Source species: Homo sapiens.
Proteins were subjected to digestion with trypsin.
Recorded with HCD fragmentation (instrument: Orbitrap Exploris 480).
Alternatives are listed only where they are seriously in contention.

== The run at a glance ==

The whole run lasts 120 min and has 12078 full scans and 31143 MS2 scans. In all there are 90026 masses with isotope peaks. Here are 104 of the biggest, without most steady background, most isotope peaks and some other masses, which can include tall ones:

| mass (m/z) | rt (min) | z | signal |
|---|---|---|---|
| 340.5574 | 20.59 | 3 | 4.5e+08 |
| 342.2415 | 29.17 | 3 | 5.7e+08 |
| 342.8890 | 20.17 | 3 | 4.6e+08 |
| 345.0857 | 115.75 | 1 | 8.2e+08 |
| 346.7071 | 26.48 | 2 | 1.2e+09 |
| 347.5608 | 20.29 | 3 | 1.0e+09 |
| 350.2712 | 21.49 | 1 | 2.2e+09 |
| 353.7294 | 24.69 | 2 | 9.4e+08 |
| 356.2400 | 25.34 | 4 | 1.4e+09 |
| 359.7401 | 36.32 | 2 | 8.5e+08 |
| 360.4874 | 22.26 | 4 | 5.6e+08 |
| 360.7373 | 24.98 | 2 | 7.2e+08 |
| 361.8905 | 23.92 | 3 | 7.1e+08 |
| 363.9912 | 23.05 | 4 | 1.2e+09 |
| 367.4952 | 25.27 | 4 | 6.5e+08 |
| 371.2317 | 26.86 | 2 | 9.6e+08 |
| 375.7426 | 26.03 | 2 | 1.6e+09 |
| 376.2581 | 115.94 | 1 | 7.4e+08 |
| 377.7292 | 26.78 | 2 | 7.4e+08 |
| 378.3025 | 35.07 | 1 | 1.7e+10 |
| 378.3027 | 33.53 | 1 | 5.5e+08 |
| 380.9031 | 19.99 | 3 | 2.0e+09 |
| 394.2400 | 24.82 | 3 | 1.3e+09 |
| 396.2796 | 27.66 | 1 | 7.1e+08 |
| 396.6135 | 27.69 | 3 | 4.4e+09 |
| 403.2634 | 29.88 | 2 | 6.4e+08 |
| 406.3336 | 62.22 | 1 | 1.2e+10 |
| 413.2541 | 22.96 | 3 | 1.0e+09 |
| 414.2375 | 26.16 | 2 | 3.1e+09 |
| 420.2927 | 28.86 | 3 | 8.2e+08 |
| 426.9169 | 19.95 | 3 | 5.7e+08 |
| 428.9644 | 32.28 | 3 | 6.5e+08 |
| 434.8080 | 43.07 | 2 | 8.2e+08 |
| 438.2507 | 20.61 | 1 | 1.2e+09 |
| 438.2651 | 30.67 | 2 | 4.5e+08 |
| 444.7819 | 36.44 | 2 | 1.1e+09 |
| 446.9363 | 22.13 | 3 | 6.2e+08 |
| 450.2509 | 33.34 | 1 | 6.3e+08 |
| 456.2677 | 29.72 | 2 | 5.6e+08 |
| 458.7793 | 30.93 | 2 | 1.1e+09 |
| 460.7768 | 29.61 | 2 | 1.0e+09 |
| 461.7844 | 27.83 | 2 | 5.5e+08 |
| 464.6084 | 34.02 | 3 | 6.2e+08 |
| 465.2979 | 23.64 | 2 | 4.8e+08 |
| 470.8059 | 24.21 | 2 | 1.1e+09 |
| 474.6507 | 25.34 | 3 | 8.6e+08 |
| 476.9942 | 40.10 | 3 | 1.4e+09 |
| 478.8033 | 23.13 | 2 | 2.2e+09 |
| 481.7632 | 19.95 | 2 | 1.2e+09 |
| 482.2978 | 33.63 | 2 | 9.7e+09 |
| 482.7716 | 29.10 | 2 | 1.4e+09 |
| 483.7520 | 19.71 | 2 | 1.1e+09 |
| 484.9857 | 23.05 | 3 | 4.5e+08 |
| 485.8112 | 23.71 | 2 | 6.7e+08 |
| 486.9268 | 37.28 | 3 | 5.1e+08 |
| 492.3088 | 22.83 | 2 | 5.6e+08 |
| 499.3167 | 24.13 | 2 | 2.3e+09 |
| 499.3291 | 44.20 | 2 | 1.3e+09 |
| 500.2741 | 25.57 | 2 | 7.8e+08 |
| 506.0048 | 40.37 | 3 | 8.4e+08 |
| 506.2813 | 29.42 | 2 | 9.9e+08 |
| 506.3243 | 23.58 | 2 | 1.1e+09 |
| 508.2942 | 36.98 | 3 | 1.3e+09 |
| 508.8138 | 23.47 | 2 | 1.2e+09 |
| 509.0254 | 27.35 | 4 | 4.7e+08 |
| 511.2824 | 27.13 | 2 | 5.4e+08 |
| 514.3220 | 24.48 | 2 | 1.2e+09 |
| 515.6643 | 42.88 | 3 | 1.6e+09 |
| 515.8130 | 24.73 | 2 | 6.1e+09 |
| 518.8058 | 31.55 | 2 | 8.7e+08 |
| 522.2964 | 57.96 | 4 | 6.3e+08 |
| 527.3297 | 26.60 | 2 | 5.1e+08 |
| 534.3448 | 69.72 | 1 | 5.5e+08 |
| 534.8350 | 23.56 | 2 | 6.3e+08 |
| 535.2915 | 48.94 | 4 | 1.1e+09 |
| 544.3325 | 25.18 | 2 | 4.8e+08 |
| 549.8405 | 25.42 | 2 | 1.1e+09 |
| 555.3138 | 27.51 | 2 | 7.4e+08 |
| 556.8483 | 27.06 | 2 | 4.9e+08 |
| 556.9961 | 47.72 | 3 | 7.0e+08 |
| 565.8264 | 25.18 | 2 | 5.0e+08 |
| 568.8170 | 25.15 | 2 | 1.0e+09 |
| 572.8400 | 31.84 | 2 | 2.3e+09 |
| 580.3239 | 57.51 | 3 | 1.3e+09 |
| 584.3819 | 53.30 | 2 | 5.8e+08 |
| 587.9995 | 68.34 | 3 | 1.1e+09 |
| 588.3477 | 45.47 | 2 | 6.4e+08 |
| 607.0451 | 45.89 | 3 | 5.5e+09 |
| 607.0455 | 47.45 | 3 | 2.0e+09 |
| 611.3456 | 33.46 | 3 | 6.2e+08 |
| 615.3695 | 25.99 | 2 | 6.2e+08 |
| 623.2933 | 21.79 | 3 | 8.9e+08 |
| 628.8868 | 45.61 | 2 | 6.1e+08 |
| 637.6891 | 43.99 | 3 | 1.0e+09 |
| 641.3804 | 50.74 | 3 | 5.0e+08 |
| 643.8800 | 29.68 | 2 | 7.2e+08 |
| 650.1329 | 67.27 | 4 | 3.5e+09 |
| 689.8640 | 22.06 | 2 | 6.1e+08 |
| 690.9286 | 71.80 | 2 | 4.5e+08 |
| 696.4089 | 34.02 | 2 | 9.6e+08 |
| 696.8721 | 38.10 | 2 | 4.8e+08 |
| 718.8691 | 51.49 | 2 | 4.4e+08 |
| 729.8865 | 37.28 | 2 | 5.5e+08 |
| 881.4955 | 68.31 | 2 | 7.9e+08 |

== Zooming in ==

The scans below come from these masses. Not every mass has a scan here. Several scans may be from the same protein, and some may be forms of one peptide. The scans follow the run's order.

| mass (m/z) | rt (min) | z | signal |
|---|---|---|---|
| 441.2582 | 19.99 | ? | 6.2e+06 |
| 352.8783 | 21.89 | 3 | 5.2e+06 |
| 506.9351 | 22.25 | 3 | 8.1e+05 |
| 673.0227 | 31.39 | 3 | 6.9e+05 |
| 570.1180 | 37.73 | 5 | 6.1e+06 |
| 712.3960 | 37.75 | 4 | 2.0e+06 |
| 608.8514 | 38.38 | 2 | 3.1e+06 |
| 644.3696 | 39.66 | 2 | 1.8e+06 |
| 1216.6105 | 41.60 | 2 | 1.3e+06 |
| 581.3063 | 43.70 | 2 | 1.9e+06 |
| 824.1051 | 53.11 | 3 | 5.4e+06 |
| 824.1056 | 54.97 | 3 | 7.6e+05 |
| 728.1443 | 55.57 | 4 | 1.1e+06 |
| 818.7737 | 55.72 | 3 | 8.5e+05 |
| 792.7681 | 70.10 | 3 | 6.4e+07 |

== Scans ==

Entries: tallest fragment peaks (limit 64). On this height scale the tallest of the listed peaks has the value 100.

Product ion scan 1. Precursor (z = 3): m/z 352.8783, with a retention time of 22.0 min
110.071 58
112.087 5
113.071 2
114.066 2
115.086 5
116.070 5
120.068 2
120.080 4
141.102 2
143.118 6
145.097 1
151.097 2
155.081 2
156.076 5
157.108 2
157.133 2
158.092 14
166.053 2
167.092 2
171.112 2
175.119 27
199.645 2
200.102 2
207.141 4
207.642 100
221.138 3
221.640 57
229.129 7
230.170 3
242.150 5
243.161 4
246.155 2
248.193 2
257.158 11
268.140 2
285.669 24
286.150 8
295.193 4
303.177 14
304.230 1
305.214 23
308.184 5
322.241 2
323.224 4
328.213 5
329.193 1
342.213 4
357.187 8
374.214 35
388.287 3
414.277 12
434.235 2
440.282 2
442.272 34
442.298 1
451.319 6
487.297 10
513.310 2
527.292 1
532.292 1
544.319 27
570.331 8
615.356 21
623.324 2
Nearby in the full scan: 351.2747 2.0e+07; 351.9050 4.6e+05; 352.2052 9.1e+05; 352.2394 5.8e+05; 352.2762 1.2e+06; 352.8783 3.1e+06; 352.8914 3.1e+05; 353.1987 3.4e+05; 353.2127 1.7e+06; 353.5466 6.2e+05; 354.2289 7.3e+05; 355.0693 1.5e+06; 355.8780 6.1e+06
Peak identities:
175.119: y1+ +R
246.155: y2+ +A
303.177: y3+ +G
374.214: y4+ +A
487.297: y5+ +L
544.319: y6+ +G
615.356: y7+ +A
308.184: y7++
442.272: b1+ +[+304.2071]-H
221.640: b1++
513.310: b2+ +A
257.158: b2++
570.331: b3+ +G
285.669: b3++
342.213: b4++ +L
157.108: y1-H2O+
158.092: y1-NH3+
229.129: y2-NH3+
286.150: y3-NH3+
357.187: y4-NH3+
527.292: y6-NH3+
414.277: a1+
143.118: int GL-CO
171.112: int GL
200.102: int AGA
242.150: int AGL
110.071: immonium H
112.087: immonium R-NH3
305.214: whole tag
Suggested sequence: [+304.2071]-HAGLAGAR (0.99)
From: Collagen alpha-2(I) chain (COL1A2, P08123)

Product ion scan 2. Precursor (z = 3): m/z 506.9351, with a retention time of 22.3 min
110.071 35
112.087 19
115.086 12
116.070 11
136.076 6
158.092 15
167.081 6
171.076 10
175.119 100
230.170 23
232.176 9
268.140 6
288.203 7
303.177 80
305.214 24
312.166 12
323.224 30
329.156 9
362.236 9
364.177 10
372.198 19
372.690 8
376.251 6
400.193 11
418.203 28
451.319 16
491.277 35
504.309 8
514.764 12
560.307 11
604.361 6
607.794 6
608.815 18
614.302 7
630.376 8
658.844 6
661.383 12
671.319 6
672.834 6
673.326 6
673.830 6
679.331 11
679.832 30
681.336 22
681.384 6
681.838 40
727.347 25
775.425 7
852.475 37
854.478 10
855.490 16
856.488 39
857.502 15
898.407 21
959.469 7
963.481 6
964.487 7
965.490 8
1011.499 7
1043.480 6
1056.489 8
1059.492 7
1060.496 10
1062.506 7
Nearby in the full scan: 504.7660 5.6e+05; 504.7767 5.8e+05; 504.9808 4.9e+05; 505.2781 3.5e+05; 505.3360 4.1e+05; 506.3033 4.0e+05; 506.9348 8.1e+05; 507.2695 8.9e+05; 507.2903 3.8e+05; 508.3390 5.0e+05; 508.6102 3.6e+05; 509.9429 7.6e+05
Peak identities:
175.119: y1+ +R
303.177: y3+ +GA
418.203: y4+ +D
372.690: y7++ +P[+15.9949]GR
514.764: y10++ +IGN
362.236: b1+ +[+304.2071]-G
491.277: b2+ +E
604.361: b3+ +I
661.383: b4+ +G
775.425: b5+ +N
608.815: b9++
158.092: y1-NH3+
400.193: y4-H2O+
614.302: y6-NH3+
727.347: y7-NH3+
364.177: y7-NH3++
898.407: y9-NH3+
1011.499: y10-NH3+
171.076: int P[+15.9949]G
329.156: int GRD
112.087: immonium R-NH3
305.214: whole tag
Suggested sequence: [+304.2071]-GEIGNP[+15.9949]GRDGAR (0.75)
From: Collagen alpha-2(I) chain (COL1A2, P08123), if the peptide is right

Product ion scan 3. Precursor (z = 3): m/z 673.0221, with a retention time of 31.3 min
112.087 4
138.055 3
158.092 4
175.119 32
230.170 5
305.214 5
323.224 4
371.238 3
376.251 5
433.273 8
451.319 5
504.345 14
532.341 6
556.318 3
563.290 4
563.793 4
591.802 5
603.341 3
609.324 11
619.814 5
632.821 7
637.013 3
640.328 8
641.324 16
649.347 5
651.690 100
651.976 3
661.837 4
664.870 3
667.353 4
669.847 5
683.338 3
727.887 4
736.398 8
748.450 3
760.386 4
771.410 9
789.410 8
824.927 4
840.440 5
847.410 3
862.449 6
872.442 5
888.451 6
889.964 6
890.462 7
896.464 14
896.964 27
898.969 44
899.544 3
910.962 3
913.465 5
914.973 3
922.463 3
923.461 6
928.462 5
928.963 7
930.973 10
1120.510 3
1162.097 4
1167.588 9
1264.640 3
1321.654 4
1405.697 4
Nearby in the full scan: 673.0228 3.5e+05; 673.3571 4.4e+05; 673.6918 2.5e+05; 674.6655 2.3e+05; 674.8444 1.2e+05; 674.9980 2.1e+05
Peak identities:
175.119: y1+ +R
556.318: y6+
771.410: y9+ +GAS
669.847: y15++
376.251: b1+ +[+304.2071]-A
433.273: b2+ +G
532.341: b3+ +V
736.398: b5+ +M[+15.9949]G
872.442: b17++
158.092: y1-NH3+
1167.588: y13-NH3+
1264.640: y14-NH3+
632.821: y14-NH3++
1321.654: y15-NH3+
913.465: b18-NH3++
504.345: a3+
651.690: precursor-CH4SO+++
667.353: precursor-NH3+++
112.087: immonium R-NH3
305.214: whole tag
Suggested sequence: [+304.2071]-AGVM[+15.9949]GPP[+15.9949]GSRGASGPAGVR (0.75)
From: Collagen alpha-2(I) chain (COL1A2, P08123), if the peptide is right

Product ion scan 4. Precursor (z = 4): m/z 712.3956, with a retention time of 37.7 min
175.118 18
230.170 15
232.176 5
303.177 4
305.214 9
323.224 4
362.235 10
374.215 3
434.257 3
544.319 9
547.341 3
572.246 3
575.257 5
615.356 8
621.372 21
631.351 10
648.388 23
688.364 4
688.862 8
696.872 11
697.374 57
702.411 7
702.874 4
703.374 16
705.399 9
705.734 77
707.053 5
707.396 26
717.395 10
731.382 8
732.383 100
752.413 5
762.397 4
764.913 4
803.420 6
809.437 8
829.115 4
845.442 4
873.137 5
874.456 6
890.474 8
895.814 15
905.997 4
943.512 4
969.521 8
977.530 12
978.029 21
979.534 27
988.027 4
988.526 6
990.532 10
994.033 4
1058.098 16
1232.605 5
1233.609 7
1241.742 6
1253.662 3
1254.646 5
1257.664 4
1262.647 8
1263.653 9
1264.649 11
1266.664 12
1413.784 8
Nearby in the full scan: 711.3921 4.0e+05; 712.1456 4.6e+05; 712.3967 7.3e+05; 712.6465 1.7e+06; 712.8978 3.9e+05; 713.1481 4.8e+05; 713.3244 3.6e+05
Relative to scan 1, the neutral mass is about 1789.94 Da heavier. Recurring here: that scan's y1+, y3+, y4+, y6+ and y7+.
Peak identities:
175.118: y1+ +R
303.177: y3+ +GA
374.215: y4+ +A
544.319: y6+ +GL
615.356: y7+ +A
752.413: y8+ +H
809.437: y9+ +G
1241.742: y10+ +K[+304.2071]
621.372: y10++
1413.784: y12+ +GD
707.396: y12++
764.913: y13++ +N[+0.9840]
1058.098: y16++ +PGK[+304.2071]
705.734: y16+++
829.115: y20+++
362.235: b1+ +[+304.2071]-G
732.383: b5+
717.395: b9++
803.420: b11++ +GD
702.411: int DPGK[+304.2071]
874.456: int PGK[+304.2071]N[+0.9840]GD
305.214: whole tag
Suggested sequence: [+304.2071]-GPTGDPGK[+304.2071]N[+0.9840]GDK[+304.2071]GHAGLAGAR (0.99)
From: Collagen alpha-2(I) chain (COL1A2, P08123)

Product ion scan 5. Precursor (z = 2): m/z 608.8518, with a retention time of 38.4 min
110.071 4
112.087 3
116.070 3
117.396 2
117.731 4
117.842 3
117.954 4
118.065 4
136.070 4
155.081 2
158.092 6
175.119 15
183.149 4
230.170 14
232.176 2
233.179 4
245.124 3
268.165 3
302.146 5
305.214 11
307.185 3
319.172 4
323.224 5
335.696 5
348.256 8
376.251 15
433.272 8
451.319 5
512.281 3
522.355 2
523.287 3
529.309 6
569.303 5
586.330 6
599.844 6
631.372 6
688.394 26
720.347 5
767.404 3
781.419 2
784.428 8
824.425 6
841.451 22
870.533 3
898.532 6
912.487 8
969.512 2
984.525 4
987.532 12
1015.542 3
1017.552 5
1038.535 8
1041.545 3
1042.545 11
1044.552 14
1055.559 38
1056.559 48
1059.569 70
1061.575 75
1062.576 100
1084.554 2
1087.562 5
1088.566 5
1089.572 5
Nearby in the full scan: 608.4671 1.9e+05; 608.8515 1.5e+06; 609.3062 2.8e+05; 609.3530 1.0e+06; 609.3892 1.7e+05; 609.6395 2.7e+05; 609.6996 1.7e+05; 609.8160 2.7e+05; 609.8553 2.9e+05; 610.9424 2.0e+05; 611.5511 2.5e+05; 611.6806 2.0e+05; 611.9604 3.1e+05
Peak identities:
175.119: y1+ +R
319.172: y3+ +GS
529.309: y5+ +PI
586.330: y6+ +G
784.428: y8+ +PT
841.451: y9+ +G
376.251: b1+ +[+304.2071]-A
433.272: b2+ +G
631.372: b4+ +PT
688.394: b5+ +G
898.532: b7+ +PI
158.092: y1-NH3+
245.124: y2-NH3+
302.146: y3-NH3+
512.281: y5-NH3+
569.303: y6-NH3+
767.404: y8-NH3+
824.425: y9-NH3+
348.256: a1+
870.533: a7+
599.844: precursor-H2O++
268.165: int GPI
523.287: int PTGPIG
112.087: immonium R-NH3
305.214: whole tag
Suggested sequence: [+304.2071]-AGPTGPIGSR (0.99)
From: Collagen alpha-2(I) chain (COL1A2, P08123)

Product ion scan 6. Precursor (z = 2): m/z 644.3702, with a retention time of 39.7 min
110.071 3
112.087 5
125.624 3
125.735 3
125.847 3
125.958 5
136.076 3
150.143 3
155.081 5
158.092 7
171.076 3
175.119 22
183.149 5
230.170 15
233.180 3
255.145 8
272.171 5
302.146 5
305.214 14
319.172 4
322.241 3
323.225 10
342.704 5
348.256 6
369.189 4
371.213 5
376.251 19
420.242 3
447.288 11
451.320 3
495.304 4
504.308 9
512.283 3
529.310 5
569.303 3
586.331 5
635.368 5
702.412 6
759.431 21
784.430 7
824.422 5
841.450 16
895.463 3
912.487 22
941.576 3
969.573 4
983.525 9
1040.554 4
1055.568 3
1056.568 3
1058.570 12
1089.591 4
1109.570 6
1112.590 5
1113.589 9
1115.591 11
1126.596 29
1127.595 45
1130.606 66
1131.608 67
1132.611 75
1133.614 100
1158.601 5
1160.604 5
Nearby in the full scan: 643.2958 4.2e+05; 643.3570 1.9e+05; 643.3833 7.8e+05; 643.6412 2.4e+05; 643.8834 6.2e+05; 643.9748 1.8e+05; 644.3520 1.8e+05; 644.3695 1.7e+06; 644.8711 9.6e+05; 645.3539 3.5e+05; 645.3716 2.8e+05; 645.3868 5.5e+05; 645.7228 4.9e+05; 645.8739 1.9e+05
Compared with scan 5, this peptide measures about 71.04 Da heavier. Recurring here: scan 5's b1+, y1+, y3+, y5+, y6+, y8+ and y9+. Shifted by that mass: scan 5's b2+ to 504.308 (b3+ here), b4+ to 702.412 (b5+ here), b5+ to 759.431 (b6+ here), b7+ to 969.573 (b8+ here).
Peak identities:
175.119: y1+ +R
319.172: y3+ +GS
529.310: y5+ +PI
586.331: y6+ +G
784.430: y8+ +PT
841.450: y9+ +G
912.487: y10+ +A
376.251: b1+ +[+304.2071]-A
447.288: b2+ +A
504.308: b3+ +G
702.412: b5+ +PT
759.431: b6+ +G
969.573: b8+ +PI
158.092: y1-NH3+
302.146: y3-NH3+
512.283: y5-NH3+
569.303: y6-NH3+
824.422: y9-NH3+
895.463: y10-NH3+
348.256: a1+
941.576: a8+
635.368: precursor-H2O++
112.087: immonium R-NH3
305.214: whole tag
Suggested sequence: [+304.2071]-AAGPTGPIGSR (0.99)
From: Collagen alpha-2(I) chain (COL1A2, P08123)

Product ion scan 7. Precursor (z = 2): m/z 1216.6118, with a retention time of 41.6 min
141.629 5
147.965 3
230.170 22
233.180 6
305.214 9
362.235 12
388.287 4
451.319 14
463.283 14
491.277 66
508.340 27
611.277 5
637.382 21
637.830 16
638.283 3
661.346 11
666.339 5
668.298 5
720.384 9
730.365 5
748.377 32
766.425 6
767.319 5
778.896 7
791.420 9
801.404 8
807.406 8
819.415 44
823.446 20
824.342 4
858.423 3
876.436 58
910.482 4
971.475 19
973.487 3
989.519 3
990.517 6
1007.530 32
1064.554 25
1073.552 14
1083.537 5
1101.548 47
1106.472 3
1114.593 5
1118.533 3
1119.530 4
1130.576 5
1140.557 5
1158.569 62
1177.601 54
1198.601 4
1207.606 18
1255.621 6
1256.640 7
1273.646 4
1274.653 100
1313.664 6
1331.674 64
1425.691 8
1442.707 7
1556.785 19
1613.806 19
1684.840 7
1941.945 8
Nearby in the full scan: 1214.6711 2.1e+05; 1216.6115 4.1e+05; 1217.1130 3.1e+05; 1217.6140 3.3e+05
Peak identities:
451.319: y1+ +K[+304.2071]
508.340: y2+ +G
637.382: y3+ +E
766.425: y4+ +E
823.446: y5+ +G
910.482: y6+ +S
1007.530: y7+ +P
1064.554: y8+ +G
1177.601: y9+ +P[+15.9949]
1274.653: y10+ +P
637.830: y10++
1331.674: y11+ +G
666.339: y11++
730.365: y12++ +Q
1556.785: y13+ +P
778.896: y13++
1613.806: y14+ +G
807.406: y14++
1684.840: y15+ +A
1941.945: y18+ +P[+15.9949]GS
971.475: y18++
362.235: b1+ +[+304.2071]-G
491.277: b2+ +E
661.346: b4+ +P[+15.9949]G
748.377: b5+ +S
819.415: b6+ +A
876.436: b7+ +G
973.487: b8+ +P
1101.548: b9+ +Q
1158.569: b10+ +G
1255.621: b11+ +P
1425.691: b13+ +P[+15.9949]G
989.519: y7-H2O+
1256.640: y10-H2O+
1313.664: y11-H2O+
1442.707: y12-NH3+
801.404: b6-H2O+
858.423: b7-H2O+
1083.537: b9-H2O+
1140.557: b10-H2O+
463.283: a2+
720.384: a5+
791.420: a6+
1073.552: a9+
1130.576: a10+
1207.606: precursor-H2O++
305.214: whole tag
Suggested sequence: [+304.2071]-GEP[+15.9949]GSAGPQGPP[+15.9949]GPSGEEGK[+304.2071] (0.75)
From: Collagen alpha-2(I) chain (COL1A2, P08123), if the peptide is right

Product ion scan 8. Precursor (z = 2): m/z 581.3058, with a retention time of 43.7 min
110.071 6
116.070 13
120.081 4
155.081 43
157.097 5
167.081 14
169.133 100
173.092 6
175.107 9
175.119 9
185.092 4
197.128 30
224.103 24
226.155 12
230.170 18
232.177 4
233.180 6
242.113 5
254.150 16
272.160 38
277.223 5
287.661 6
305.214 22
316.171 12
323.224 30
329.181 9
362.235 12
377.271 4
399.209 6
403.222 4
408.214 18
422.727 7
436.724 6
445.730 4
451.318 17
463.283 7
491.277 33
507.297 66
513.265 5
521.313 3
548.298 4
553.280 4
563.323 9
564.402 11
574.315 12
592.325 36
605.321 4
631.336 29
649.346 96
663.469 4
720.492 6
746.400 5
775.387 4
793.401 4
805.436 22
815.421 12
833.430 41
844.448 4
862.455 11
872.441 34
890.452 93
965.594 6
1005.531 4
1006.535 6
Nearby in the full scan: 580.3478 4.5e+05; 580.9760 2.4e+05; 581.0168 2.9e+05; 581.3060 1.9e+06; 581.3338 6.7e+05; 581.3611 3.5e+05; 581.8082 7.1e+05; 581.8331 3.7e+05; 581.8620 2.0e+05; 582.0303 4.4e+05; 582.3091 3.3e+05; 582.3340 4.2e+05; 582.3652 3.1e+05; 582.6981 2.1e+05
Peak identities:
175.107: y2+ +VG
272.160: y3+ +P
329.181: y4+ +G
513.265: y6+ +PS
362.235: b1+ +[+304.2071]-G
491.277: b2+ +E
592.325: b3+ +T
649.346: b4+ +G
746.400: b5+ +P
833.430: b6+ +S
890.452: b7+ +G
157.097: y2-H2O+
254.150: y3-H2O+
574.315: b3-H2O+
631.336: b4-H2O+
815.421: b6-H2O+
872.441: b7-H2O+
463.283: a2+
805.436: a6+
862.455: a7+
155.081: int GP
167.081: int PS-H2O
169.133: int PV-CO
185.092: int PS
197.128: int PV
224.103: int GPS-H2O
242.113: int GPS
305.214: whole tag
Suggested sequence: [+304.2071]-GETGPSGPVG (0.99)
From: Collagen alpha-2(I) chain (COL1A2, P08123)

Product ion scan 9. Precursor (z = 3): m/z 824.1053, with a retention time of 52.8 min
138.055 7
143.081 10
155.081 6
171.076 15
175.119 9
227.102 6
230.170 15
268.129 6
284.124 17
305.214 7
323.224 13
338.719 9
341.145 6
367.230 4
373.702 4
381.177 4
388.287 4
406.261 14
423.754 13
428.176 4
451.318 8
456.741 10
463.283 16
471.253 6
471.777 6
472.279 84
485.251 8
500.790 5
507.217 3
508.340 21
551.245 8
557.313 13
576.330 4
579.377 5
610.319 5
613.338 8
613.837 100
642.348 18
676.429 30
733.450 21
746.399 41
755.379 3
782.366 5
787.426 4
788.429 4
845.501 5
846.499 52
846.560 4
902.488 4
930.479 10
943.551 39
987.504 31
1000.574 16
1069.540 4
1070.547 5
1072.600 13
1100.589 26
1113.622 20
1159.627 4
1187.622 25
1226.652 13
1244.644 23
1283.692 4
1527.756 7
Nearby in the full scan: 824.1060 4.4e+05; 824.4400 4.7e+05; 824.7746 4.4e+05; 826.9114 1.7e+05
Peak identities:
451.318: y1+ +K[+304.2071]
508.340: y2+ +G
579.377: y3+ +A
676.429: y4+ +P
338.719: y4++
733.450: y5+ +G
367.230: y5++
846.499: y6+ +P[+15.9949]
423.754: y6++
943.551: y7+ +P
472.279: y7++
1000.574: y8+ +G
500.790: y8++
1113.622: y9+ +P[+15.9949]
557.313: y9++
613.837: y10++ +P[+15.9949]
1283.692: y11+ +G
642.348: y11++
406.261: b1+ +[+304.2071]-T
463.283: b2+ +G
576.330: b3+ +P[+15.9949]
746.399: b5+ +P[+15.9949]G
930.479: b7+ +PS
987.504: b8+ +G
1100.589: b9+ +I
1187.622: b10+ +S
1244.644: b11+ +G
1527.756: b14+ +P[+15.9949]P[+15.9949]G
902.488: a7+
1072.600: a9+
1159.627: a10+
143.081: int GP[+15.9949]-CO
155.081: int GP
171.076: int GP[+15.9949]
227.102: int P[+15.9949]P[+15.9949]
268.129: int P[+15.9949]GP
284.124: int GP[+15.9949]P[+15.9949]
341.145: int GP[+15.9949]P[+15.9949]G
381.177: int P[+15.9949]P[+15.9949]GP
551.245: int P[+15.9949]P[+15.9949]GPP[+15.9949]G
305.214: whole tag
Suggested sequence: [+304.2071]-TGP[+15.9949]P[+15.9949]GPSGISGP[+15.9949]P[+15.9949]GPP[+15.9949]GPAGK[+304.2071] (0.75)
From: Collagen alpha-2(I) chain (COL1A2, P08123), if the peptide is right

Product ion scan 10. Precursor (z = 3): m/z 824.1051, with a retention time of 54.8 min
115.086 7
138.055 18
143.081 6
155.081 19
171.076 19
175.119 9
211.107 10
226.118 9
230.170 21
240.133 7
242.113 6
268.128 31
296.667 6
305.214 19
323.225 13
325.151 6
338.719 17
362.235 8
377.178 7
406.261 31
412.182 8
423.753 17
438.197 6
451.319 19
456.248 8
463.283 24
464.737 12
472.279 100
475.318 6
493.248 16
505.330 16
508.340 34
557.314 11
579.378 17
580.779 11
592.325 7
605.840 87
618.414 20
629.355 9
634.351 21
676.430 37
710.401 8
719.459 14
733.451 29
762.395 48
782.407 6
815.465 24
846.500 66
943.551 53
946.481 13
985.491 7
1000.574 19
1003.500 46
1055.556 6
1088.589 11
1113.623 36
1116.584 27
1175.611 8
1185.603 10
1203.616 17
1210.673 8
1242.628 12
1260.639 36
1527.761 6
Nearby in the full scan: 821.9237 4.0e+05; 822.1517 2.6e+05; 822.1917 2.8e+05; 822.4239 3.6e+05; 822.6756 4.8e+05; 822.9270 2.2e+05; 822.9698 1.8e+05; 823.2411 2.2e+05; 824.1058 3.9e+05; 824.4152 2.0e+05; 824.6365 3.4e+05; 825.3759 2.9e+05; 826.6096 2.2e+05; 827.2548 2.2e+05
Peak identities:
451.319: y1+ +K[+304.2071]
508.340: y2+ +G
579.378: y3+ +A
676.430: y4+ +P
338.719: y4++
733.451: y5+ +G
846.500: y6+ +P[+15.9949]
423.753: y6++
943.551: y7+ +P
472.279: y7++
1000.574: y8+ +G
1113.623: y9+ +P[+15.9949]
557.314: y9++
1210.673: y10+ +P
605.840: y10++
634.351: y11++ +G
406.261: b1+ +[+304.2071]-T
463.283: b2+ +G
946.481: b7+
1003.500: b8+ +G
1116.584: b9+ +I
1203.616: b10+ +S
1260.639: b11+ +G
1527.761: b14+ +PP[+15.9949]G
985.491: b8-H2O+
1185.603: b10-H2O+
1242.628: b11-H2O+
1088.589: a9+
143.081: int GP[+15.9949]-CO
155.081: int GP
171.076: int GP[+15.9949]
211.107: int PP[+15.9949]
226.118: int GPA
242.113: int SGP
268.128: int GPP[+15.9949]
325.151: int GPP[+15.9949]G
438.197: int P[+15.9949]GPP[+15.9949]G
305.214: whole tag
Suggested sequence: [+304.2071]-TGP[+15.9949]P[+15.9949]GP[+15.9949]SGISGPP[+15.9949]GPP[+15.9949]GPAGK[+304.2071] (0.70)
From: Collagen alpha-2(I) chain (COL1A2, P08123), if the peptide is right

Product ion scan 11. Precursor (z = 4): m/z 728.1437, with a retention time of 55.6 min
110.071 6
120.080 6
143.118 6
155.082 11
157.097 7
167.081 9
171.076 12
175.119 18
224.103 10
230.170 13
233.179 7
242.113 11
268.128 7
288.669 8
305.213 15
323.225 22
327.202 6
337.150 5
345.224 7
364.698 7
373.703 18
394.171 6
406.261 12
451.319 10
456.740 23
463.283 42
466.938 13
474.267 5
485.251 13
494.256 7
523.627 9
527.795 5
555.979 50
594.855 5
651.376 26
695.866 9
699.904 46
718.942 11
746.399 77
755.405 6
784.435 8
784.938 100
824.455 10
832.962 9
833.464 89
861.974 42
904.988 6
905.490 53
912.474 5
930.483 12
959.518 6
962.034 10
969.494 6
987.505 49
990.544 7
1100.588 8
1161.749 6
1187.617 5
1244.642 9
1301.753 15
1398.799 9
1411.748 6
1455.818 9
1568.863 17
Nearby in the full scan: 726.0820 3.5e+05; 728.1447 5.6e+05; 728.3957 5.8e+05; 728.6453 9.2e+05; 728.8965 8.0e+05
Peak identities:
175.119: y1+ +R
345.224: y3+ +GL
474.267: y4+ +E
594.855: y9++
1301.753: y10+ +P[+15.9949]
651.376: y10++
1398.799: y11+ +P
699.904: y11++
466.938: y11+++
1455.818: y12+ +G
1568.863: y13+ +P[+15.9949]
784.938: y13++
523.627: y13+++
833.464: y14++ +P
555.979: y14+++
861.974: y15++ +G
905.490: y16++ +S
962.034: y17++ +I
990.544: y18++ +G
406.261: b1+ +[+304.2071]-T
463.283: b2+ +G
746.399: b5+ +P[+15.9949]P[+15.9949]G
930.483: b7+ +PS
987.505: b8+ +G
1100.588: b9+ +I
1187.617: b10+ +S
1244.642: b11+ +G
824.455: y14-H2O++
912.474: b7-H2O+
969.494: b8-H2O+
155.082: int GP
171.076: int GP[+15.9949]
224.103: int GPS-H2O
242.113: int GPS
268.128: int P[+15.9949]GP
305.213: whole tag
Suggested sequence: [+304.2071]-TGP[+15.9949]P[+15.9949]GPSGISGPP[+15.9949]GPP[+15.9949]GPAGK[+304.2071]EGLR (0.75)
From: Collagen alpha-2(I) chain (COL1A2, P08123), if the peptide is right

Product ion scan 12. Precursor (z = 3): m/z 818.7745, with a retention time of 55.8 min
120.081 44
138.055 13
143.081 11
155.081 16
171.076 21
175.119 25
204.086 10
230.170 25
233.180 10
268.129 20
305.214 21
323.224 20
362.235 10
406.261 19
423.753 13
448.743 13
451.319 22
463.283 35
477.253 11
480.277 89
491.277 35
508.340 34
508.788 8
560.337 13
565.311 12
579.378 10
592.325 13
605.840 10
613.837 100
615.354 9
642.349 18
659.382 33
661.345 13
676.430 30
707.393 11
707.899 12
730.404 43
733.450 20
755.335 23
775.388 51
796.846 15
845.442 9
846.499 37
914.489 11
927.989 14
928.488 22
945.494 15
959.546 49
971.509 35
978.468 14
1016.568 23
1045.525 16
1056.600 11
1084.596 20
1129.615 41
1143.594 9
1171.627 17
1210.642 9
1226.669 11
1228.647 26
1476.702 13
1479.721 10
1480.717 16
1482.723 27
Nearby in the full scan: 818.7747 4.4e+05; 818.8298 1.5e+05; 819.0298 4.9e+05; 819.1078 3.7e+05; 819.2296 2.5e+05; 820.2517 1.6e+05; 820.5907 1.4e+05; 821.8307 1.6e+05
Peak identities:
451.319: y1+ +K[+304.2071]
508.340: y2+ +G
579.378: y3+ +A
676.430: y4+ +P
733.450: y5+ +G
846.499: y6+ +P[+15.9949]
423.753: y6++
959.546: y7+ +P[+15.9949]
480.277: y7++
1016.568: y8+ +G
508.788: y8++
1129.615: y9+ +P[+15.9949]
565.311: y9++
1226.669: y10+ +P
613.837: y10++
642.349: y11++ +G
406.261: b1+ +[+304.2071]-T
463.283: b2+ +G
560.337: b3+ +P
730.404: b5+ +P[+15.9949]G
914.489: b7+ +PS
971.509: b8+ +G
1084.596: b9+ +I
1171.627: b10+ +S
1228.647: b11+ +G
1210.642: b11-H2O+
1056.600: a9+
143.081: int P[+15.9949]G-CO
155.081: int GP
171.076: int P[+15.9949]G
268.129: int GPP[+15.9949]
305.214: whole tag
Suggested sequence: [+304.2071]-TGPP[+15.9949]GPSGISGPP[+15.9949]GP[+15.9949]P[+15.9949]GPAGK[+304.2071] (0.75)
From: Collagen alpha-2(I) chain (COL1A2, P08123), if the peptide is right

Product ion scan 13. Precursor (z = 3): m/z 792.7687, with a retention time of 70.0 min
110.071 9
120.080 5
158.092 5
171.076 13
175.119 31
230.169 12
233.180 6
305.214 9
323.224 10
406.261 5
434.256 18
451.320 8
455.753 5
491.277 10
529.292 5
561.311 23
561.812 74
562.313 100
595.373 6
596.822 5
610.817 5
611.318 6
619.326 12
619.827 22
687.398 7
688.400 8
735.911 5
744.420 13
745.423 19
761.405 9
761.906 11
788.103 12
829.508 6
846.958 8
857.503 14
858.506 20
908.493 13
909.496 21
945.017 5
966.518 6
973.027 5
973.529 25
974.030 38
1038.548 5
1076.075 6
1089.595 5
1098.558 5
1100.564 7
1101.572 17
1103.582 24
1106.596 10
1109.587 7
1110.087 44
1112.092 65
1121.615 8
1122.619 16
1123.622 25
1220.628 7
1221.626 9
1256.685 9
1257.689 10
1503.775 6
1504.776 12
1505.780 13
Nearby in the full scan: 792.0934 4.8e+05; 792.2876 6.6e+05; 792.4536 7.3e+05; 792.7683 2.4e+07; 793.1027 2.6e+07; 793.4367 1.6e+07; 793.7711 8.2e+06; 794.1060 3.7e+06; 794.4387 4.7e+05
Peak identities:
175.119: y1+ +R
908.493: y10+
1121.615: y12+ +GR
561.311: y12++
434.256: b1+ +[+304.2071]-E
491.277: b2+ +G
687.398: b4+ +PV
744.420: b5+ +G
857.503: b6+ +L
158.092: y1-NH3+
406.261: a1+
829.508: a6+
305.214: whole tag
Suggested sequence: [+304.2071]-EGPVGLP[+15.9949]GIDGRP[+15.9949]GPIGPAGAR (0.35)
From: Collagen alpha-2(I) chain (COL1A2, P08123), if the peptide is right

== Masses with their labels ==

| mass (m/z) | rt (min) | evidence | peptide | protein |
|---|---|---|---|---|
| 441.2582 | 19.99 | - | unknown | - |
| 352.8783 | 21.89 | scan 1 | [+304.2071]-HAGLAGAR | COL1A2 |
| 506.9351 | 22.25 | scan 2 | [+304.2071]-GEIGNP[+15.9949]GRDGAR (uncertain) | COL1A2, if the peptide is right |
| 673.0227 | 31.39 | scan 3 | [+304.2071]-AGVM[+15.9949]GPP[+15.9949]GSRGASGPAGVR (uncertain) | COL1A2, if the peptide is right |
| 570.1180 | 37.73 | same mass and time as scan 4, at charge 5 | [+304.2071]-GPTGDPGK[+304.2071]N[+0.9840]GDK[+304.2071]GHAGLAGAR | COL1A2 |
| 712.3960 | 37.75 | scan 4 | [+304.2071]-GPTGDPGK[+304.2071]N[+0.9840]GDK[+304.2071]GHAGLAGAR | COL1A2 |
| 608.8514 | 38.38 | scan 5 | [+304.2071]-AGPTGPIGSR | COL1A2 |
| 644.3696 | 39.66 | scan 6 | [+304.2071]-AAGPTGPIGSR | COL1A2 |
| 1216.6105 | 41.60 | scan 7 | [+304.2071]-GEP[+15.9949]GSAGPQGPP[+15.9949]GPSGEEGK[+304.2071] (uncertain) | COL1A2, if the peptide is right |
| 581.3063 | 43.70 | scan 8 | [+304.2071]-GETGPSGPVG | COL1A2 |
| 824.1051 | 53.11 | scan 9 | [+304.2071]-TGP[+15.9949]P[+15.9949]GPSGISGP[+15.9949]P[+15.9949]GPP[+15.9949]GPAGK[+304.2071] (uncertain) | COL1A2, if the peptide is right |
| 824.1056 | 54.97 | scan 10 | [+304.2071]-TGP[+15.9949]P[+15.9949]GP[+15.9949]SGISGPP[+15.9949]GPP[+15.9949]GPAGK[+304.2071] (uncertain) | COL1A2, if the peptide is right |
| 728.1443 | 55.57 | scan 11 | [+304.2071]-TGP[+15.9949]P[+15.9949]GPSGISGPP[+15.9949]GPP[+15.9949]GPAGK[+304.2071]EGLR (uncertain) | COL1A2, if the peptide is right |
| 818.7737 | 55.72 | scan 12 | [+304.2071]-TGPP[+15.9949]GPSGISGPP[+15.9949]GP[+15.9949]P[+15.9949]GPAGK[+304.2071] (uncertain) | COL1A2, if the peptide is right |
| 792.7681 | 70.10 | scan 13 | [+304.2071]-EGPVGLP[+15.9949]GIDGRP[+15.9949]GPIGPAGAR (only a guess) | COL1A2, if the peptide is right |

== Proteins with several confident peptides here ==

- Scans 1, 4, 5, 6 and 8: 5 peptides of Collagen alpha-2(I) chain (COL1A2, P08123). These scans cover residues 499-519, 599-609 and 979-988 of its 1366 residues. Scans 2, 3, 7, 9, 10, 11, 12 and 13 may belong here too.